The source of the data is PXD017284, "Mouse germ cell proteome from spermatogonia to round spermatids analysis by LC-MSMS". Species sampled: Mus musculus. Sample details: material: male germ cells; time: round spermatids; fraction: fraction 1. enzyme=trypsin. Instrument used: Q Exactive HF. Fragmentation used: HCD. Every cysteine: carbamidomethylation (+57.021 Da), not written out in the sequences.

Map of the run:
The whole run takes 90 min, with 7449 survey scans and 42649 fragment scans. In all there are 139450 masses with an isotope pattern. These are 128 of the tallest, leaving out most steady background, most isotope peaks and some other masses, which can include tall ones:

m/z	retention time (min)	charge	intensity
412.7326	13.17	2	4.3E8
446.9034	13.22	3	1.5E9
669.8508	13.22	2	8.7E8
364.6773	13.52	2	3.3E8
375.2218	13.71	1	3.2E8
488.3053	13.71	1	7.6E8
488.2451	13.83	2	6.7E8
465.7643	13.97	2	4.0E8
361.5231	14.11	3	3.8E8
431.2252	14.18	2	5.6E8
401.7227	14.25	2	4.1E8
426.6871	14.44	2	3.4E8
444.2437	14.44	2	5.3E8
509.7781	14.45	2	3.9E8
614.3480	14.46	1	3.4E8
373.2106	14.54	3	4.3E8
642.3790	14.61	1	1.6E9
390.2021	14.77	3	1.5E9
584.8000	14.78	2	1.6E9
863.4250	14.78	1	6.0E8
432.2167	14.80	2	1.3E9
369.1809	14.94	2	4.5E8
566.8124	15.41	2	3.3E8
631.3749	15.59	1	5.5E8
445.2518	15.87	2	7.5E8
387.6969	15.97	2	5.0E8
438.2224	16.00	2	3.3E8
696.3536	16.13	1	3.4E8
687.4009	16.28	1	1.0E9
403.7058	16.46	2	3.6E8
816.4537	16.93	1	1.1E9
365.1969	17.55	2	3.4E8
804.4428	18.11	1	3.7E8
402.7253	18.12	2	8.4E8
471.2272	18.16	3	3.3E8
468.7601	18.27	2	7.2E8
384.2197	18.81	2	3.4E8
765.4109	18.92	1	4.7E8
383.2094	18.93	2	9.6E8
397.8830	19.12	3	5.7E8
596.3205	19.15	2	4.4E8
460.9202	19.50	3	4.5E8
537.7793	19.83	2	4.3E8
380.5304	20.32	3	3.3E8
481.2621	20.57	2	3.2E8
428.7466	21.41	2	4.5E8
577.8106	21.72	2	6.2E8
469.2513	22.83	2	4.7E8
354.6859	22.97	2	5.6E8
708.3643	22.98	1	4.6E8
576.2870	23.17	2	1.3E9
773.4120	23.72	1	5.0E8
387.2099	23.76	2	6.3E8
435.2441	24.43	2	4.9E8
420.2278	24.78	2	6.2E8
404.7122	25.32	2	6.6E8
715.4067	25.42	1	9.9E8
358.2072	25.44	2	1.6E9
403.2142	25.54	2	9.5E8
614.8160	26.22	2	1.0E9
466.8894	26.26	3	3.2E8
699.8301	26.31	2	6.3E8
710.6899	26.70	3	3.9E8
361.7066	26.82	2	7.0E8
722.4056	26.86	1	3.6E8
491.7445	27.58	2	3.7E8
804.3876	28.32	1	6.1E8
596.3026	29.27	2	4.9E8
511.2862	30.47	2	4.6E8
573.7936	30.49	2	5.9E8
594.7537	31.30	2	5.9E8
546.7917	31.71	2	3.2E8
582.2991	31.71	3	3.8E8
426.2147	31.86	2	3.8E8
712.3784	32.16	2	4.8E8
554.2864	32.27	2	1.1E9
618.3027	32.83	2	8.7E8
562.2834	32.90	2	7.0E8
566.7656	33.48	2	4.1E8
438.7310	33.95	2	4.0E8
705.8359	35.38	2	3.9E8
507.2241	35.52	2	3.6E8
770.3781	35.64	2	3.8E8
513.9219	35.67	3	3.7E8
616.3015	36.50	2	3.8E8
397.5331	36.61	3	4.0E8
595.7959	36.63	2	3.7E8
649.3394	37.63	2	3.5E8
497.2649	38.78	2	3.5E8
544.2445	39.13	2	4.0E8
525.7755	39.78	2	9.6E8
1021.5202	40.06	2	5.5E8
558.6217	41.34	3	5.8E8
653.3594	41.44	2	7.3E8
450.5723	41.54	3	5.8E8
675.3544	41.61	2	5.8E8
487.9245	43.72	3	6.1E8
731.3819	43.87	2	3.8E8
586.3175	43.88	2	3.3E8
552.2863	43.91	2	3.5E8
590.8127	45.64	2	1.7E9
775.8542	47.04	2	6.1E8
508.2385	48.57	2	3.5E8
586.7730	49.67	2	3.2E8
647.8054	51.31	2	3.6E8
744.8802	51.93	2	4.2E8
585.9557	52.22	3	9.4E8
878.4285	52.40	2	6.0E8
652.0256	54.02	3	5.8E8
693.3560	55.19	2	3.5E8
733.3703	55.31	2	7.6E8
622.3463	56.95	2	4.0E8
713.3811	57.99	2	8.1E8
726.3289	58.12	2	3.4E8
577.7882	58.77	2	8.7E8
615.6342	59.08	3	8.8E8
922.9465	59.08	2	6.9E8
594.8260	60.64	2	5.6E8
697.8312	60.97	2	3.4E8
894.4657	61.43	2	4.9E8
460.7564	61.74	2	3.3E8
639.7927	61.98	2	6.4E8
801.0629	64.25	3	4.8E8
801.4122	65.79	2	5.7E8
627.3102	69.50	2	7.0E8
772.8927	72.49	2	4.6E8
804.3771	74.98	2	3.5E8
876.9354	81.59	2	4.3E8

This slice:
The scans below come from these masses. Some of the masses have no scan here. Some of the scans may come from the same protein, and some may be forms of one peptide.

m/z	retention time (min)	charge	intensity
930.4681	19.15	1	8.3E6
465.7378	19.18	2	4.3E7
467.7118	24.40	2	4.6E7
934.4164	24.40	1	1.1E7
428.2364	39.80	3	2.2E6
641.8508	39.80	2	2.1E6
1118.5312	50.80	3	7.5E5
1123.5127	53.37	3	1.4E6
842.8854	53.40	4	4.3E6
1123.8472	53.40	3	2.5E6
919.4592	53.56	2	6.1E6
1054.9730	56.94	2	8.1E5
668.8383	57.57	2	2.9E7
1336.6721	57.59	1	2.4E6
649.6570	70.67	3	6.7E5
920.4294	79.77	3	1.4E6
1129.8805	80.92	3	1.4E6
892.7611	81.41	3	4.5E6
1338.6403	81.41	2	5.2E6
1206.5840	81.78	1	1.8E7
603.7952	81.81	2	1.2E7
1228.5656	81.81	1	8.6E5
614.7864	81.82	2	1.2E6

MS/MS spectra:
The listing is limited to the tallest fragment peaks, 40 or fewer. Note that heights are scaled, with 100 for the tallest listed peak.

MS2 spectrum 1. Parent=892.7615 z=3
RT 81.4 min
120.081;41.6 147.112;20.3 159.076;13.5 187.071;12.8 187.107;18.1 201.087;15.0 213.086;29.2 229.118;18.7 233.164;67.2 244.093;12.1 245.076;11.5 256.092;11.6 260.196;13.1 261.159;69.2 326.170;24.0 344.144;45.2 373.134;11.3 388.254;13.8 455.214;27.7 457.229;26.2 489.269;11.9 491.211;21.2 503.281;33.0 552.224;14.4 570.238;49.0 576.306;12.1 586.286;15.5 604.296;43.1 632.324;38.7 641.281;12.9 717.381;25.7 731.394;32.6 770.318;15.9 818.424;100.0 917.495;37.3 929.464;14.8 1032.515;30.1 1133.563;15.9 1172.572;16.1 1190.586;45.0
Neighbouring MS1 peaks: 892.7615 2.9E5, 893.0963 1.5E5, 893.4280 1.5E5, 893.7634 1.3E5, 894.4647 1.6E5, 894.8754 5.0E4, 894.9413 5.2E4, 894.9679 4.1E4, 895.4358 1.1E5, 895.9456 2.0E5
Fragment annotation: 120.081 (immonium F), 147.112 (y1), 159.076 (internal GT), 187.071 (internal DA), 187.107 (internal VS), 201.087 (internal AE), 213.086 (internal PD), 229.118 (internal ID), 233.164 (a2), 244.093 (internal DQ), 245.076 (internal ED), 260.196 (y2), 261.159 (b2), 326.170 (internal DLP), 344.144 (internal IDD), 373.134 (internal EDQ), 388.254 (y3), 455.214 (internal PDLE), 457.229 (internal IDDL), 489.269 (b4), 491.211 (internal FIDD), 503.281 (y4), 570.238 (internal PDLED), 586.286 (b5-H2O), 604.296 (b5), 632.324 (y5), 641.281 (internal PDLEDA), 717.381 (b6), 731.394 (y6), 818.424 (y7), 917.495 (y8), 929.464 (b8), 1032.515 (y9), 1133.563 (y10), 1172.572 (y11-H2O), 1190.586 (y11)
Sequence: LFIDDLPDLEDAEGTDVSVEDQIK
ID confidence: 99%
Protein: Dynein axonemal assembly factor 1 (Dnaaf1, Q9D2H9)

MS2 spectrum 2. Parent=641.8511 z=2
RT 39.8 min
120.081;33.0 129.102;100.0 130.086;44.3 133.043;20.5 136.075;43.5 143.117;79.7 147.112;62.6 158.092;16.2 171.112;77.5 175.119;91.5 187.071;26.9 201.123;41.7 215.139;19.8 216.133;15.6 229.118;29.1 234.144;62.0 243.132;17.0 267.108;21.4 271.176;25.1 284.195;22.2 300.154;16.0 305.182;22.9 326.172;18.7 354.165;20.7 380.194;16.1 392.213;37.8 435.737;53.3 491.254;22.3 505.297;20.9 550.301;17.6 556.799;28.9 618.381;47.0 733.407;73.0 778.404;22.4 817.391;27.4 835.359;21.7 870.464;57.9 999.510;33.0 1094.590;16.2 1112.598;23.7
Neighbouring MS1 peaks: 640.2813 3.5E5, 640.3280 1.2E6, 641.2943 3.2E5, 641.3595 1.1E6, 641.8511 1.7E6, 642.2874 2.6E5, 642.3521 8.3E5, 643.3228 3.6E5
Fragment annotation: 129.102 (y1-H2O), 130.086 (y1-NH3), 143.117 (a2), 147.112 (y1), 171.112 (b2), 201.123 (internal LS), 215.139 (internal IE-CO), 216.133 (y2-H2O), 229.118 (internal N(deam)L), 234.144 (y2), 243.132 (internal IE), 267.108 (internal EH), 284.195 (b3), 305.182 (y3), 380.194 (internal IEH), 392.213 (y4), 435.737 (y8++), 491.254 (y9-H2O++), 505.297 (y5), 550.301 (b5), 556.799 (y10++), 618.381 (y6), 733.407 (y7), 778.404 (b7), 870.464 (y8), 999.510 (y9), 1094.590 (y10-H2O), 1112.598 (y10)
Sequence: AVIEHN(deam)LLSASK
ID confidence: 99%
Protein: COP9 signalosome complex subunit 4 (Cops4, O88544)

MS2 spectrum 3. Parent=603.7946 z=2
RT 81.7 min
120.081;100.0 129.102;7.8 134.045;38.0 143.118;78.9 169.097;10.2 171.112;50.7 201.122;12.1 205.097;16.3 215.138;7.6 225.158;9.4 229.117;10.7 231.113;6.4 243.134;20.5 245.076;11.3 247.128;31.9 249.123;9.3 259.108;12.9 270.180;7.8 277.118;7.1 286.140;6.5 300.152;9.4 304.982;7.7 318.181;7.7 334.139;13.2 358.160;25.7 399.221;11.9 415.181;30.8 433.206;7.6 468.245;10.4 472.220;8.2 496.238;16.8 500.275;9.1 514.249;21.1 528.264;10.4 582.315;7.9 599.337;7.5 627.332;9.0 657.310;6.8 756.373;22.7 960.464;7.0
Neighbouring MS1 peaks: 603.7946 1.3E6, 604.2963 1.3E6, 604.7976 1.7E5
Fragment annotation: 120.081 (immonium F), 129.102 (a2), 134.045 (y1), 143.118 (internal GL-CO), 171.112 (internal GL), 205.097 (internal FG), 215.138 (internal LE-CO), 229.117 (y2-H2O), 243.134 (internal LE), 245.076 (internal ED), 247.128 (y2), 249.123 (internal EF-CO), 259.108 (internal EF-H2O), 270.180 (b3), 277.118 (internal EF), 286.140 (y3-H2O), 300.152 (internal GLE), 318.181 (internal FGL), 334.139 (internal EFG), 358.160 (internal LED), 399.221 (b4), 415.181 (internal GLED), 433.206 (y4-H2O), 496.238 (b5-H2O), 514.249 (b5), 599.337 (a6), 627.332 (b6), 756.373 (b7), 960.464 (b9)
Sequence: VGLEDIEFGLD
ID confidence: 99%
Protein: Dynein axonemal assembly factor 1 (Dnaaf1, Q9D2H9)

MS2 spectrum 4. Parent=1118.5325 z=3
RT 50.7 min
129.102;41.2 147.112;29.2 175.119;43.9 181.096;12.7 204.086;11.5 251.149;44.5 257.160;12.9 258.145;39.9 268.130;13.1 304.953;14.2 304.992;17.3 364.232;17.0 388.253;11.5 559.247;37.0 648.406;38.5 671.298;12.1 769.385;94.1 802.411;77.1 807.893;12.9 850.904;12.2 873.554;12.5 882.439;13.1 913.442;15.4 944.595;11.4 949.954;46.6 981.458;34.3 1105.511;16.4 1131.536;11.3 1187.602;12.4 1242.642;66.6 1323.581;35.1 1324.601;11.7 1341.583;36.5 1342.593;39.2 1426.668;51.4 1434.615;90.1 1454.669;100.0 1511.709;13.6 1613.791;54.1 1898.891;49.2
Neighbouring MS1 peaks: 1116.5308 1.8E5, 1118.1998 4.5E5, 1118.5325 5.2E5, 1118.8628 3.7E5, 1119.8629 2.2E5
Fragment annotation: 129.102 (y1-H2O), 147.112 (y1), 257.160 (y2-H2O), 258.145 (y2-NH3), 388.253 (y3), 559.247 (b5), 671.298 (b13++), 769.385 (b7), 802.411 (y7), 850.904 (y15++), 913.442 (y8-NH3), 949.954 (y17++), 981.458 (b9), 1187.602 (y10), 1323.581 (b13-H2O), 1324.601 (b25++), 1341.583 (b13), 1342.593 (b13 isotope), 1426.668 (a14), 1454.669 (b14), 1613.791 (y14), 1898.891 (y17)
Sequence: DRGETPLPDSEGSIPTSPEAEEKQPMGEIQK as its M+1 isotope
ID confidence: 90%
Protein: Dynein axonemal assembly factor 1 (Dnaaf1, Q9D2H9)

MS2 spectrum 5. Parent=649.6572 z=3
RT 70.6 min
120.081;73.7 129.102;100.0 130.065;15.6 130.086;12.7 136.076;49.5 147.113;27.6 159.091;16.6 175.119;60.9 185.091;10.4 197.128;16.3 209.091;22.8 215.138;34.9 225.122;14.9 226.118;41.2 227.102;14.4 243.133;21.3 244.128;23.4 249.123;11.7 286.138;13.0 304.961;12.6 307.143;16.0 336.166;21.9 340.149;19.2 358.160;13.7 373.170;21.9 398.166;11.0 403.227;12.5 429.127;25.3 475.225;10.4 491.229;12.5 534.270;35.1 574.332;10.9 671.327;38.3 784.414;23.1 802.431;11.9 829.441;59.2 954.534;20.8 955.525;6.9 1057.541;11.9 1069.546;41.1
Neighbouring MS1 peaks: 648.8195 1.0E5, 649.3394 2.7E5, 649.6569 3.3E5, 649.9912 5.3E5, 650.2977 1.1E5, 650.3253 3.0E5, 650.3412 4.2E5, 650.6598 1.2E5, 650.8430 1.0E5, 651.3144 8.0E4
Fragment annotation: nothing assigned
Sequence: not identified

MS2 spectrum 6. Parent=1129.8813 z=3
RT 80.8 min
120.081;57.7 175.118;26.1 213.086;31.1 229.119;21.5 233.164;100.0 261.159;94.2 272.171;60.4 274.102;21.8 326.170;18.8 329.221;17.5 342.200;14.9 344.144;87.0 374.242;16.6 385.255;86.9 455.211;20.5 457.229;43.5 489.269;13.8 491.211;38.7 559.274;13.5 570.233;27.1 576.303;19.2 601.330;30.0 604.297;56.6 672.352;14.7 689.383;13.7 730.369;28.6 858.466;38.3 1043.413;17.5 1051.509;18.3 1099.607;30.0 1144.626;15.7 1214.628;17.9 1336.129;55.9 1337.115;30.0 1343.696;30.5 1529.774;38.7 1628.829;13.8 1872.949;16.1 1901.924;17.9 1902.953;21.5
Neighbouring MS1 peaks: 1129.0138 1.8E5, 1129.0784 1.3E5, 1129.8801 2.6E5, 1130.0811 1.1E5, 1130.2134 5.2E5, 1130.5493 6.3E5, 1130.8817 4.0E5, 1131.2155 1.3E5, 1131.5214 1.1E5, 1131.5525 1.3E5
Relative to scan 1, the neutral mass is about 711.36 Da heavier. The peaks in common include that scan's b2, b4 and b5. Moved by the same mass: that scan's y1 to 858.466 (y7 here), y3 to 1099.607 (y9 here), y4 to 1214.628 (y10 here), y7 to 1529.774 (y13 here), y11 to 1901.924 (y17 here).
Fragment annotation: 120.081 (immonium F), 175.118 (y1), 213.086 (internal PD), 229.119 (internal ID), 233.164 (a2), 261.159 (b2), 272.171 (y2), 274.102 (internal GTD), 326.170 (internal DLP), 344.144 (internal IDD), 374.242 (b3), 385.255 (y3), 455.211 (internal PDLE), 457.229 (internal IDDL), 489.269 (b4), 491.211 (internal FIDD), 576.303 (a5), 601.330 (y5), 604.297 (b5), 730.369 (y6), 858.466 (y7), 1051.509 (y19++), 1099.607 (y9), 1214.628 (y10), 1336.129 (y24++), 1529.774 (y13), 1901.924 (y17)
Sequence: LFIDDLPDLEDAEGTDVSVEDQIKETDIPR
ID confidence: 99%
Protein: Dynein axonemal assembly factor 1 (Dnaaf1, Q9D2H9)

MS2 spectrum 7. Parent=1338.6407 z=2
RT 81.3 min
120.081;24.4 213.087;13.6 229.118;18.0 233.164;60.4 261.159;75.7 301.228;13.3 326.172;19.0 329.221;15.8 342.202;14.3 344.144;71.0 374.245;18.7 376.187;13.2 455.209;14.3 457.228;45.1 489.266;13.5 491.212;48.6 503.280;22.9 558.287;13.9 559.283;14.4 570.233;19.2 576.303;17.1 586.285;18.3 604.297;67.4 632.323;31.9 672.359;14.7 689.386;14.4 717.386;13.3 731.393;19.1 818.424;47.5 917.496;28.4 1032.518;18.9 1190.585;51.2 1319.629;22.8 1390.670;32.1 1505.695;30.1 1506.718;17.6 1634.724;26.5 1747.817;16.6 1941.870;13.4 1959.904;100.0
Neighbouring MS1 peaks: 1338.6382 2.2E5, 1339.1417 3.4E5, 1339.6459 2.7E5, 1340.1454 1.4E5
Same neutral mass as scan 1, in a different charge state and at about the same time. Recurring here: that scan's b6, y4, y5, y6, y7, y8, y9 and y11.
Fragment annotation: 120.081 (immonium F), 213.087 (internal PD), 229.118 (internal ID), 233.164 (a2), 261.159 (b2), 326.172 (internal DLP), 344.144 (internal IDD), 374.245 (b3), 376.187 (internal FID), 455.209 (internal PDLE), 457.228 (internal IDDL), 489.266 (b4), 491.212 (internal FIDD), 503.280 (y4), 576.303 (a5), 586.285 (b5-H2O), 604.297 (b5), 632.323 (y5), 689.386 (a6), 717.386 (b6), 731.393 (y6), 818.424 (y7), 917.496 (y8), 1032.518 (y9), 1190.585 (y11), 1319.629 (y12), 1390.670 (y13), 1505.695 (y14), 1634.724 (y15), 1747.817 (y16), 1941.870 (y18-H2O), 1959.904 (y18)
Sequence: LFIDDLPDLEDAEGTDVSVEDQIK
ID confidence: 99%
Protein: Dynein axonemal assembly factor 1 (Dnaaf1, Q9D2H9)

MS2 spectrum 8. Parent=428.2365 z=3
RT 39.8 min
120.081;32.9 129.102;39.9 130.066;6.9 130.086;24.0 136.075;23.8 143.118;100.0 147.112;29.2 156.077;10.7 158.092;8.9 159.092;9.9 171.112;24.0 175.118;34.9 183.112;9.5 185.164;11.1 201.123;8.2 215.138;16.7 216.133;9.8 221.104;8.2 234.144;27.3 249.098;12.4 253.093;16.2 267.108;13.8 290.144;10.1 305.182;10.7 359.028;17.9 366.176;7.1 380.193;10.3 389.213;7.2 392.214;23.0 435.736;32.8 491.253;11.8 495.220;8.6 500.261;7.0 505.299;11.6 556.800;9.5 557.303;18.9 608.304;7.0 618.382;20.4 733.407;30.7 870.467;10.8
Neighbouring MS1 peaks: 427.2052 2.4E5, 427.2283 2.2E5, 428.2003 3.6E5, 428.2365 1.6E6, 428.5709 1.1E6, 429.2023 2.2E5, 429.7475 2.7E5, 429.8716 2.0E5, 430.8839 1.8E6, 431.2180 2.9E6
The same neutral mass as scan 2, in a different charge state and at about the same time. The peaks in common include that scan's y3, y4, y5, y6, y7, y8, y8++ and y10++.
Fragment annotation: 129.102 (y1-H2O), 130.086 (y1-NH3), 143.118 (a2), 147.112 (y1), 171.112 (b2), 183.112 (internal LS-H2O), 201.123 (internal LS), 216.133 (y2-H2O), 234.144 (y2), 249.098 (internal EH-H2O), 253.093 (internal HN(deam)), 267.108 (internal EH), 305.182 (y3), 366.176 (internal HN(deam)L), 380.193 (internal IEH), 392.214 (y4), 435.736 (y8++), 491.253 (y9-H2O++), 495.220 (internal IEHN(deam)), 500.261 (y9++), 505.299 (y5), 556.800 (y10++), 618.382 (y6), 733.407 (y7), 870.467 (y8)
Sequence: AVIEHN(deam)LLSASK
ID confidence: 99%
Protein: COP9 signalosome complex subunit 4 (Cops4, O88544)

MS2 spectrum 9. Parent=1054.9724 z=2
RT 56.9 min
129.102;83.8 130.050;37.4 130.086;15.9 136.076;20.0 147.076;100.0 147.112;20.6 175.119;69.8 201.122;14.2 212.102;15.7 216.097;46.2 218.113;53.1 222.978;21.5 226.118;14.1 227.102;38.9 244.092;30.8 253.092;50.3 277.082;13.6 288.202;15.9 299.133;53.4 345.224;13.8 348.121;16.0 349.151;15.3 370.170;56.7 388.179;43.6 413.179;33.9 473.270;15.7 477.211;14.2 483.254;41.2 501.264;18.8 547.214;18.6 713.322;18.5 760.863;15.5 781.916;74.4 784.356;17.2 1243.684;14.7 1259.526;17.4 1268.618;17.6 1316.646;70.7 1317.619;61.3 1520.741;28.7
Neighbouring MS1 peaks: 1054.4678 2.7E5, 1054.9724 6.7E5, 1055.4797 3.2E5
Fragment annotation: 130.050 (y1-NH3), 147.076 (y1), 201.122 (b2), 218.113 (y2), 348.121 (internal AM(ox)E), 349.151 (y3), 388.179 (internal SQTA), 413.179 (internal PEW), 473.270 (a5), 477.211 (y4), 483.254 (b5-H2O), 501.264 (b5), 713.322 (internal PEWTAQ)
Sequence: ISQTAPEWTAQAM(ox)EAQMAQ as its M+1 isotope
ID confidence: 85%
Protein: COP9 signalosome complex subunit 4 (Cops4, O88544)

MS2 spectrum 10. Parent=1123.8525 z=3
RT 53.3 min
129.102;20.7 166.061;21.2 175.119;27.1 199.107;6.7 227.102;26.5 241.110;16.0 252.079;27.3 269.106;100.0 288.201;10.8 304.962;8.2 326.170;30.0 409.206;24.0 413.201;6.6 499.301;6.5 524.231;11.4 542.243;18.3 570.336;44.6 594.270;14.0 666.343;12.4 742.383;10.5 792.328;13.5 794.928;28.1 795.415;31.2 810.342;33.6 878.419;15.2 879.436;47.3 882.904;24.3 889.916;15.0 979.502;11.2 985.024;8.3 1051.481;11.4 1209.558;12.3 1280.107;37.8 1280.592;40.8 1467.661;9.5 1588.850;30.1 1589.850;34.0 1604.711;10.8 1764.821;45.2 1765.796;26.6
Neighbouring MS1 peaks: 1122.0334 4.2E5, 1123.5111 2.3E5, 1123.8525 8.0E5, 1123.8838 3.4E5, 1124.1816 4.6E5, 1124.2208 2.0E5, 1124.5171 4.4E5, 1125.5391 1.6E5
Fragment annotation: 175.119 (y1), 199.107 (internal PE-CO), 227.102 (internal PE), 241.110 (a2), 269.106 (b2), 288.201 (y2), 326.170 (internal PEV), 409.206 (internal PPVD), 413.201 (internal PEVS), 499.301 (y5), 542.243 (internal PEVSE), 570.336 (y6), 594.270 (b5), 742.383 (y8), 792.328 (b7-H2O), 810.342 (b7), 879.436 (y9), 882.904 (y18++), 1051.481 (y11), 1209.558 (y13), 1280.107 (y26++), 1467.661 (y15), 1604.711 (b15), 1764.821 (y18)
Sequence: MHPEVSEPPVDSVAEPSLEESAGDHGDAGPGIR as its M+1 isotope
ID confidence: 90%
Protein: Dynein axonemal assembly factor 1 (Dnaaf1, Q9D2H9)

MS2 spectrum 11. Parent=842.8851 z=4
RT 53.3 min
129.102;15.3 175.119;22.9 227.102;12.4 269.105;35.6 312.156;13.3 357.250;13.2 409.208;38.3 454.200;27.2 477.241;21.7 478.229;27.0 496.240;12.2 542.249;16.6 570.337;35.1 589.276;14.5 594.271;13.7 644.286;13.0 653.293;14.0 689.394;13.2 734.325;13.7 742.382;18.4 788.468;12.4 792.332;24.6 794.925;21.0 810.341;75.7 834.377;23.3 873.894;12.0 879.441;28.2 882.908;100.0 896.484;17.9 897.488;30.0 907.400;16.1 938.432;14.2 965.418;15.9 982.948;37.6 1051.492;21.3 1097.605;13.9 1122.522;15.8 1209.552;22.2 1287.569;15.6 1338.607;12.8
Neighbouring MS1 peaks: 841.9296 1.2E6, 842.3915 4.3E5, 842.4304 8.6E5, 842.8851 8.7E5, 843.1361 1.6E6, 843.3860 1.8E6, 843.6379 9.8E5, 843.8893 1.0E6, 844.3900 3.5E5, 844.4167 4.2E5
Fragment annotation: 175.119 (y1), 227.102 (internal PE), 269.105 (b2), 312.156 (internal PVD), 409.208 (internal PPVD), 454.200 (b8++), 496.240 (internal PPVDS), 542.249 (internal PEVSE), 570.337 (y6), 594.271 (b5), 644.286 (b12-H2O++), 653.293 (b12++), 734.325 (y15++), 742.382 (y8), 792.332 (b7-H2O), 810.341 (b7), 834.377 (y17++), 873.894 (y18-H2O++), 879.441 (y9), 882.908 (y18++), 907.400 (b8), 938.432 (y19-H2O++), 982.948 (y20++), 1051.492 (y11), 1122.522 (y12), 1209.552 (y13), 1287.569 (b12-H2O), 1338.607 (y14)
Sequence: MHPEVSEPPVDSVAEPSLEESAGDHGDAGPGIR
ID confidence: 99%
Protein: Dynein axonemal assembly factor 1 (Dnaaf1, Q9D2H9)

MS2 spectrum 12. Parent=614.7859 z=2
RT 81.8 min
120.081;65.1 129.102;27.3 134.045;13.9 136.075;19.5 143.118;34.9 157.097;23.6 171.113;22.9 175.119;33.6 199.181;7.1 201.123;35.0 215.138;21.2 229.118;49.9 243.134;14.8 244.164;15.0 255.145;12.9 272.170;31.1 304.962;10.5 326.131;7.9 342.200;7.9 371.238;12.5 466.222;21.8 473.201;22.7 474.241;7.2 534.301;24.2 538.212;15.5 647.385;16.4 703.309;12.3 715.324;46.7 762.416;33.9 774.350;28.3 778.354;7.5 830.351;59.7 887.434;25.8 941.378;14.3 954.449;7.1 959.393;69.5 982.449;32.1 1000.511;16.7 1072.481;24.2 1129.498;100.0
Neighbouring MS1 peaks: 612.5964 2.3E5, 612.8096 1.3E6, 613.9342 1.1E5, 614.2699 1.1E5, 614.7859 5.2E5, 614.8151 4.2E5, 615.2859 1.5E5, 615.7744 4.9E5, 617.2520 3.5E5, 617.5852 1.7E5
Compared with scan 3, this peptide measures about 21.98 Da heavier. The peaks in common include that scan's y1. Moved by the same mass: that scan's b7 to 778.354, b9 to 982.449.
Fragment annotation: 120.081 (immonium F), 129.102 (a2), 134.045 (y1), 143.118 (internal GL-CO), 157.097 (b2), 171.113 (internal GL), 215.138 (internal LE-CO), 229.118 (y2-H2O), 243.134 (internal LE), 715.324 (y6), 778.354 (b7), 830.351 (y7), 941.378 (y8-H2O), 954.449 (a9), 959.393 (y8), 982.449 (b9), 1072.481 (y9), 1129.498 (y10)
Sequence: VGLEDIEFGLD + a sodium ion in place of a proton (+21.982 Da) (site open)
ID confidence: 90%
Protein: Dynein axonemal assembly factor 1 (Dnaaf1, Q9D2H9)

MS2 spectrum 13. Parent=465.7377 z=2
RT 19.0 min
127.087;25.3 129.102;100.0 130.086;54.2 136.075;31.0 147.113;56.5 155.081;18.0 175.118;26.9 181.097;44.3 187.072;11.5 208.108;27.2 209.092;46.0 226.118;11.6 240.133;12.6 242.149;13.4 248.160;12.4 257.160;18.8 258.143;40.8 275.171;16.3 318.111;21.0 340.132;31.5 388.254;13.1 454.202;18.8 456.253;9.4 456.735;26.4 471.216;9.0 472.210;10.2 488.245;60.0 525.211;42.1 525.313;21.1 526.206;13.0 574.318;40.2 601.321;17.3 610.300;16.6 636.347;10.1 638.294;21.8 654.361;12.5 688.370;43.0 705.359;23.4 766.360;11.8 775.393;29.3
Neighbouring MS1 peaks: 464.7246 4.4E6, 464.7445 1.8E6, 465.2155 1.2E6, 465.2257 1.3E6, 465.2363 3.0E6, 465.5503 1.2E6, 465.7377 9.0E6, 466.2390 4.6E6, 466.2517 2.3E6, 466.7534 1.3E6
Fragment annotation: 129.102 (y1-H2O), 130.086 (y1-NH3), 147.113 (y1), 187.072 (internal GE), 208.108 (b2-H2O), 209.092 (b2-NH3), 226.118 (b2), 242.149 (internal IQ), 257.160 (y2-H2O), 258.143 (y2-NH3), 275.171 (y2), 318.111 (internal MGE), 340.132 (b3-NH3), 388.254 (y3), 456.735 (p-H2O++), 525.211 (b5-H2O), 574.318 (y5), 638.294 (b6-H2O), 705.359 (y6), 766.360 (b7-H2O)
Sequence: QPMGEIQK
ID confidence: 99%
Protein: Dynein axonemal assembly factor 1 (Dnaaf1, Q9D2H9)

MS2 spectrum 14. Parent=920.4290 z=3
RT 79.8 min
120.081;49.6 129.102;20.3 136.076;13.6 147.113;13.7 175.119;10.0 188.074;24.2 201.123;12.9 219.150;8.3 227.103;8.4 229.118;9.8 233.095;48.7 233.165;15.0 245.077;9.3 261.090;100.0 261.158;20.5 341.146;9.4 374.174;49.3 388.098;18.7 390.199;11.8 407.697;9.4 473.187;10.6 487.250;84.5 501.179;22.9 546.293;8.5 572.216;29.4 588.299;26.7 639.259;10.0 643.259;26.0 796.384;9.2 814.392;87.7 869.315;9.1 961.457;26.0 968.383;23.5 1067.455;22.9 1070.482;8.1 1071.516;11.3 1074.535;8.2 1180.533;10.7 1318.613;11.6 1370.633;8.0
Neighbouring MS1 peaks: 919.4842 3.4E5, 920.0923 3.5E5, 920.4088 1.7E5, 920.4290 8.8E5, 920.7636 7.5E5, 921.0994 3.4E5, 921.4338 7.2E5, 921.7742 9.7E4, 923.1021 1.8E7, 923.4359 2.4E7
Fragment annotation: 120.081 (immonium F), 129.102 (y1-H2O), 147.113 (y1), 201.123 (internal VE-CO), 227.103 (internal PE), 229.118 (internal VE), 233.095 (a2), 233.165 (internal LF-CO), 245.077 (internal DE), 261.090 (b2), 261.158 (internal LF), 341.146 (internal PGGE), 374.174 (b3), 390.199 (y4), 407.697 (y8++), 487.250 (y5), 588.299 (y6), 796.384 (y8-H2O), 814.392 (y8), 961.457 (y9), 1074.535 (y10), 1318.613 (y12)
Sequence: MELFVEESFEAKDELFPETPGGEK as its M+1 isotope
ID confidence: 90%
Protein: Dynein axonemal assembly factor 1 (Dnaaf1, Q9D2H9)

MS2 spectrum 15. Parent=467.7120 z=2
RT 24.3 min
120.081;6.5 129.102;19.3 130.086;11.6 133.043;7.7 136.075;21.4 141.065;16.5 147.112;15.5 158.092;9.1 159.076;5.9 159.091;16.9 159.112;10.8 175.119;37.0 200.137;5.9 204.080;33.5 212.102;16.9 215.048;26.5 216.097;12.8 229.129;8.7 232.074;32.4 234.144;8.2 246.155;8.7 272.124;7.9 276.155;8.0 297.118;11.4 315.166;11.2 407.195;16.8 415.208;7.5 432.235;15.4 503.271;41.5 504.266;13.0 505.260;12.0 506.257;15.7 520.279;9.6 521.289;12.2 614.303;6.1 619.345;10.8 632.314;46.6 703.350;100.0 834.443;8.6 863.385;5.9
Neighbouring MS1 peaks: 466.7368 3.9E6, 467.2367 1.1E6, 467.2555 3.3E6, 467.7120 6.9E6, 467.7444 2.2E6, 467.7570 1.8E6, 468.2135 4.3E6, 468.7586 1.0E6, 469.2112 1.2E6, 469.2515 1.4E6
Fragment annotation: 133.043 (immonium C(cam)), 158.092 (y1-NH3), 159.091 (immonium W), 175.119 (y1), 204.080 (a2), 229.129 (y2-NH3), 232.074 (b2), 246.155 (y2), 272.124 (internal AEA), 415.208 (y3-NH3), 432.235 (y3), 503.271 (y4), 614.303 (y5-H2O), 632.314 (y5), 703.350 (y6), 863.385 (y7)
Sequence: ACAEAWAR
ID confidence: 99%
Protein: Dynein axonemal assembly factor 1 (Dnaaf1, Q9D2H9)

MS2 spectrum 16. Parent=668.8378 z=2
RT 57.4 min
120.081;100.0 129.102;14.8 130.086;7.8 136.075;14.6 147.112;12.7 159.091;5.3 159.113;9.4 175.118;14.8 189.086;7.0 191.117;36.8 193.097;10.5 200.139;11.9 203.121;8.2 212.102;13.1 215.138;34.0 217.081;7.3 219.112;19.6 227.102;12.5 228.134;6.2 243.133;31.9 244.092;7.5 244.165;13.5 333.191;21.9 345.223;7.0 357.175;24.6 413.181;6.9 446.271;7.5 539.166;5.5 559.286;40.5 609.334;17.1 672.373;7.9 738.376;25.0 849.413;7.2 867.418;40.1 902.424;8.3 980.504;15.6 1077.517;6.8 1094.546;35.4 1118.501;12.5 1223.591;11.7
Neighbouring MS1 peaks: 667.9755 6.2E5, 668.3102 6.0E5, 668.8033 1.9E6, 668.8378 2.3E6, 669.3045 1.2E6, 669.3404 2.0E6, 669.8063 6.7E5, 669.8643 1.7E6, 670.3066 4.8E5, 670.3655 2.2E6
Fragment annotation: 136.075 (immonium Y), 175.118 (y1), 200.139 (internal NL-CO), 215.138 (a2), 228.134 (internal NL), 243.133 (b2), 244.092 (internal EN), 345.223 (y3), 357.175 (b3), 446.271 (y4), 609.334 (y5), 738.376 (y6), 849.413 (y7-H2O), 867.418 (y7), 980.504 (y8), 1077.517 (y9-NH3), 1094.546 (y9), 1223.591 (y10)
Sequence: IENLEEYTGLR
ID confidence: 99%
Protein: Dynein axonemal assembly factor 1 (Dnaaf1, Q9D2H9)

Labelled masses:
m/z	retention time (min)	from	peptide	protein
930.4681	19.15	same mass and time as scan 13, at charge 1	QPMGEIQK	Dnaaf1
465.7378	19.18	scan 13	QPMGEIQK	Dnaaf1
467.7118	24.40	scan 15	ACAEAWAR	Dnaaf1
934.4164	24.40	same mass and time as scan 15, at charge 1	ACAEAWAR	Dnaaf1
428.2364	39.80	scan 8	AVIEHN(deam)LLSASK	Cops4
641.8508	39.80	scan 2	AVIEHN(deam)LLSASK	Cops4
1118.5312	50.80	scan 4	DRGETPLPDSEGSIPTSPEAEEKQPMGEIQK as its M+1 isotope	Dnaaf1
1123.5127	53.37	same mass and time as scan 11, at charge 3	MHPEVSEPPVDSVAEPSLEESAGDHGDAGPGIR	Dnaaf1
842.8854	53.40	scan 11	MHPEVSEPPVDSVAEPSLEESAGDHGDAGPGIR	Dnaaf1
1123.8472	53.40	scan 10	MHPEVSEPPVDSVAEPSLEESAGDHGDAGPGIR as its M+1 isotope	Dnaaf1
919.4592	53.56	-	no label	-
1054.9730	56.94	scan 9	ISQTAPEWTAQAM(ox)EAQMAQ as its M+1 isotope	Cops4
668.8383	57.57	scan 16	IENLEEYTGLR	Dnaaf1
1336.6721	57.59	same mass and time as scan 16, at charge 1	IENLEEYTGLR	Dnaaf1
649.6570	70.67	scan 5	no label	-
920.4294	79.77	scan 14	MELFVEESFEAKDELFPETPGGEK as its M+1 isotope	Dnaaf1
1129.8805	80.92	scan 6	LFIDDLPDLEDAEGTDVSVEDQIKETDIPR	Dnaaf1
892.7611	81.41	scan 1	LFIDDLPDLEDAEGTDVSVEDQIK	Dnaaf1
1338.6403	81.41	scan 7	LFIDDLPDLEDAEGTDVSVEDQIK	Dnaaf1
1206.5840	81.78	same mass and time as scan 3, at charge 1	VGLEDIEFGLD	Dnaaf1
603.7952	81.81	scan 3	VGLEDIEFGLD	Dnaaf1
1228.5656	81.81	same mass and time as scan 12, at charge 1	VGLEDIEFGLD with a sodium ion in place of a proton (+21.982 Da); the site is not settled	Dnaaf1
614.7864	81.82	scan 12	VGLEDIEFGLD plus a sodium ion in place of a proton (+21.982 Da), site not determined	Dnaaf1

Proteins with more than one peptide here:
- Scans 1, 3, 4, 6, 7, 10, 11, 12, 13, 14, 15 and 16: 9 peptides of Dynein axonemal assembly factor 1 (Dnaaf1, Q9D2H9). These scans cover residues 1-33, 116-126, 283-290, 333-363, 365-388, 448-477 and 624-634 of its 634 residues.
- Scans 2, 8 and 9: 2 peptides of COP9 signalosome complex subunit 4 (Cops4, O88544). These scans cover residues 303-314 and 388-406 of its 406 residues.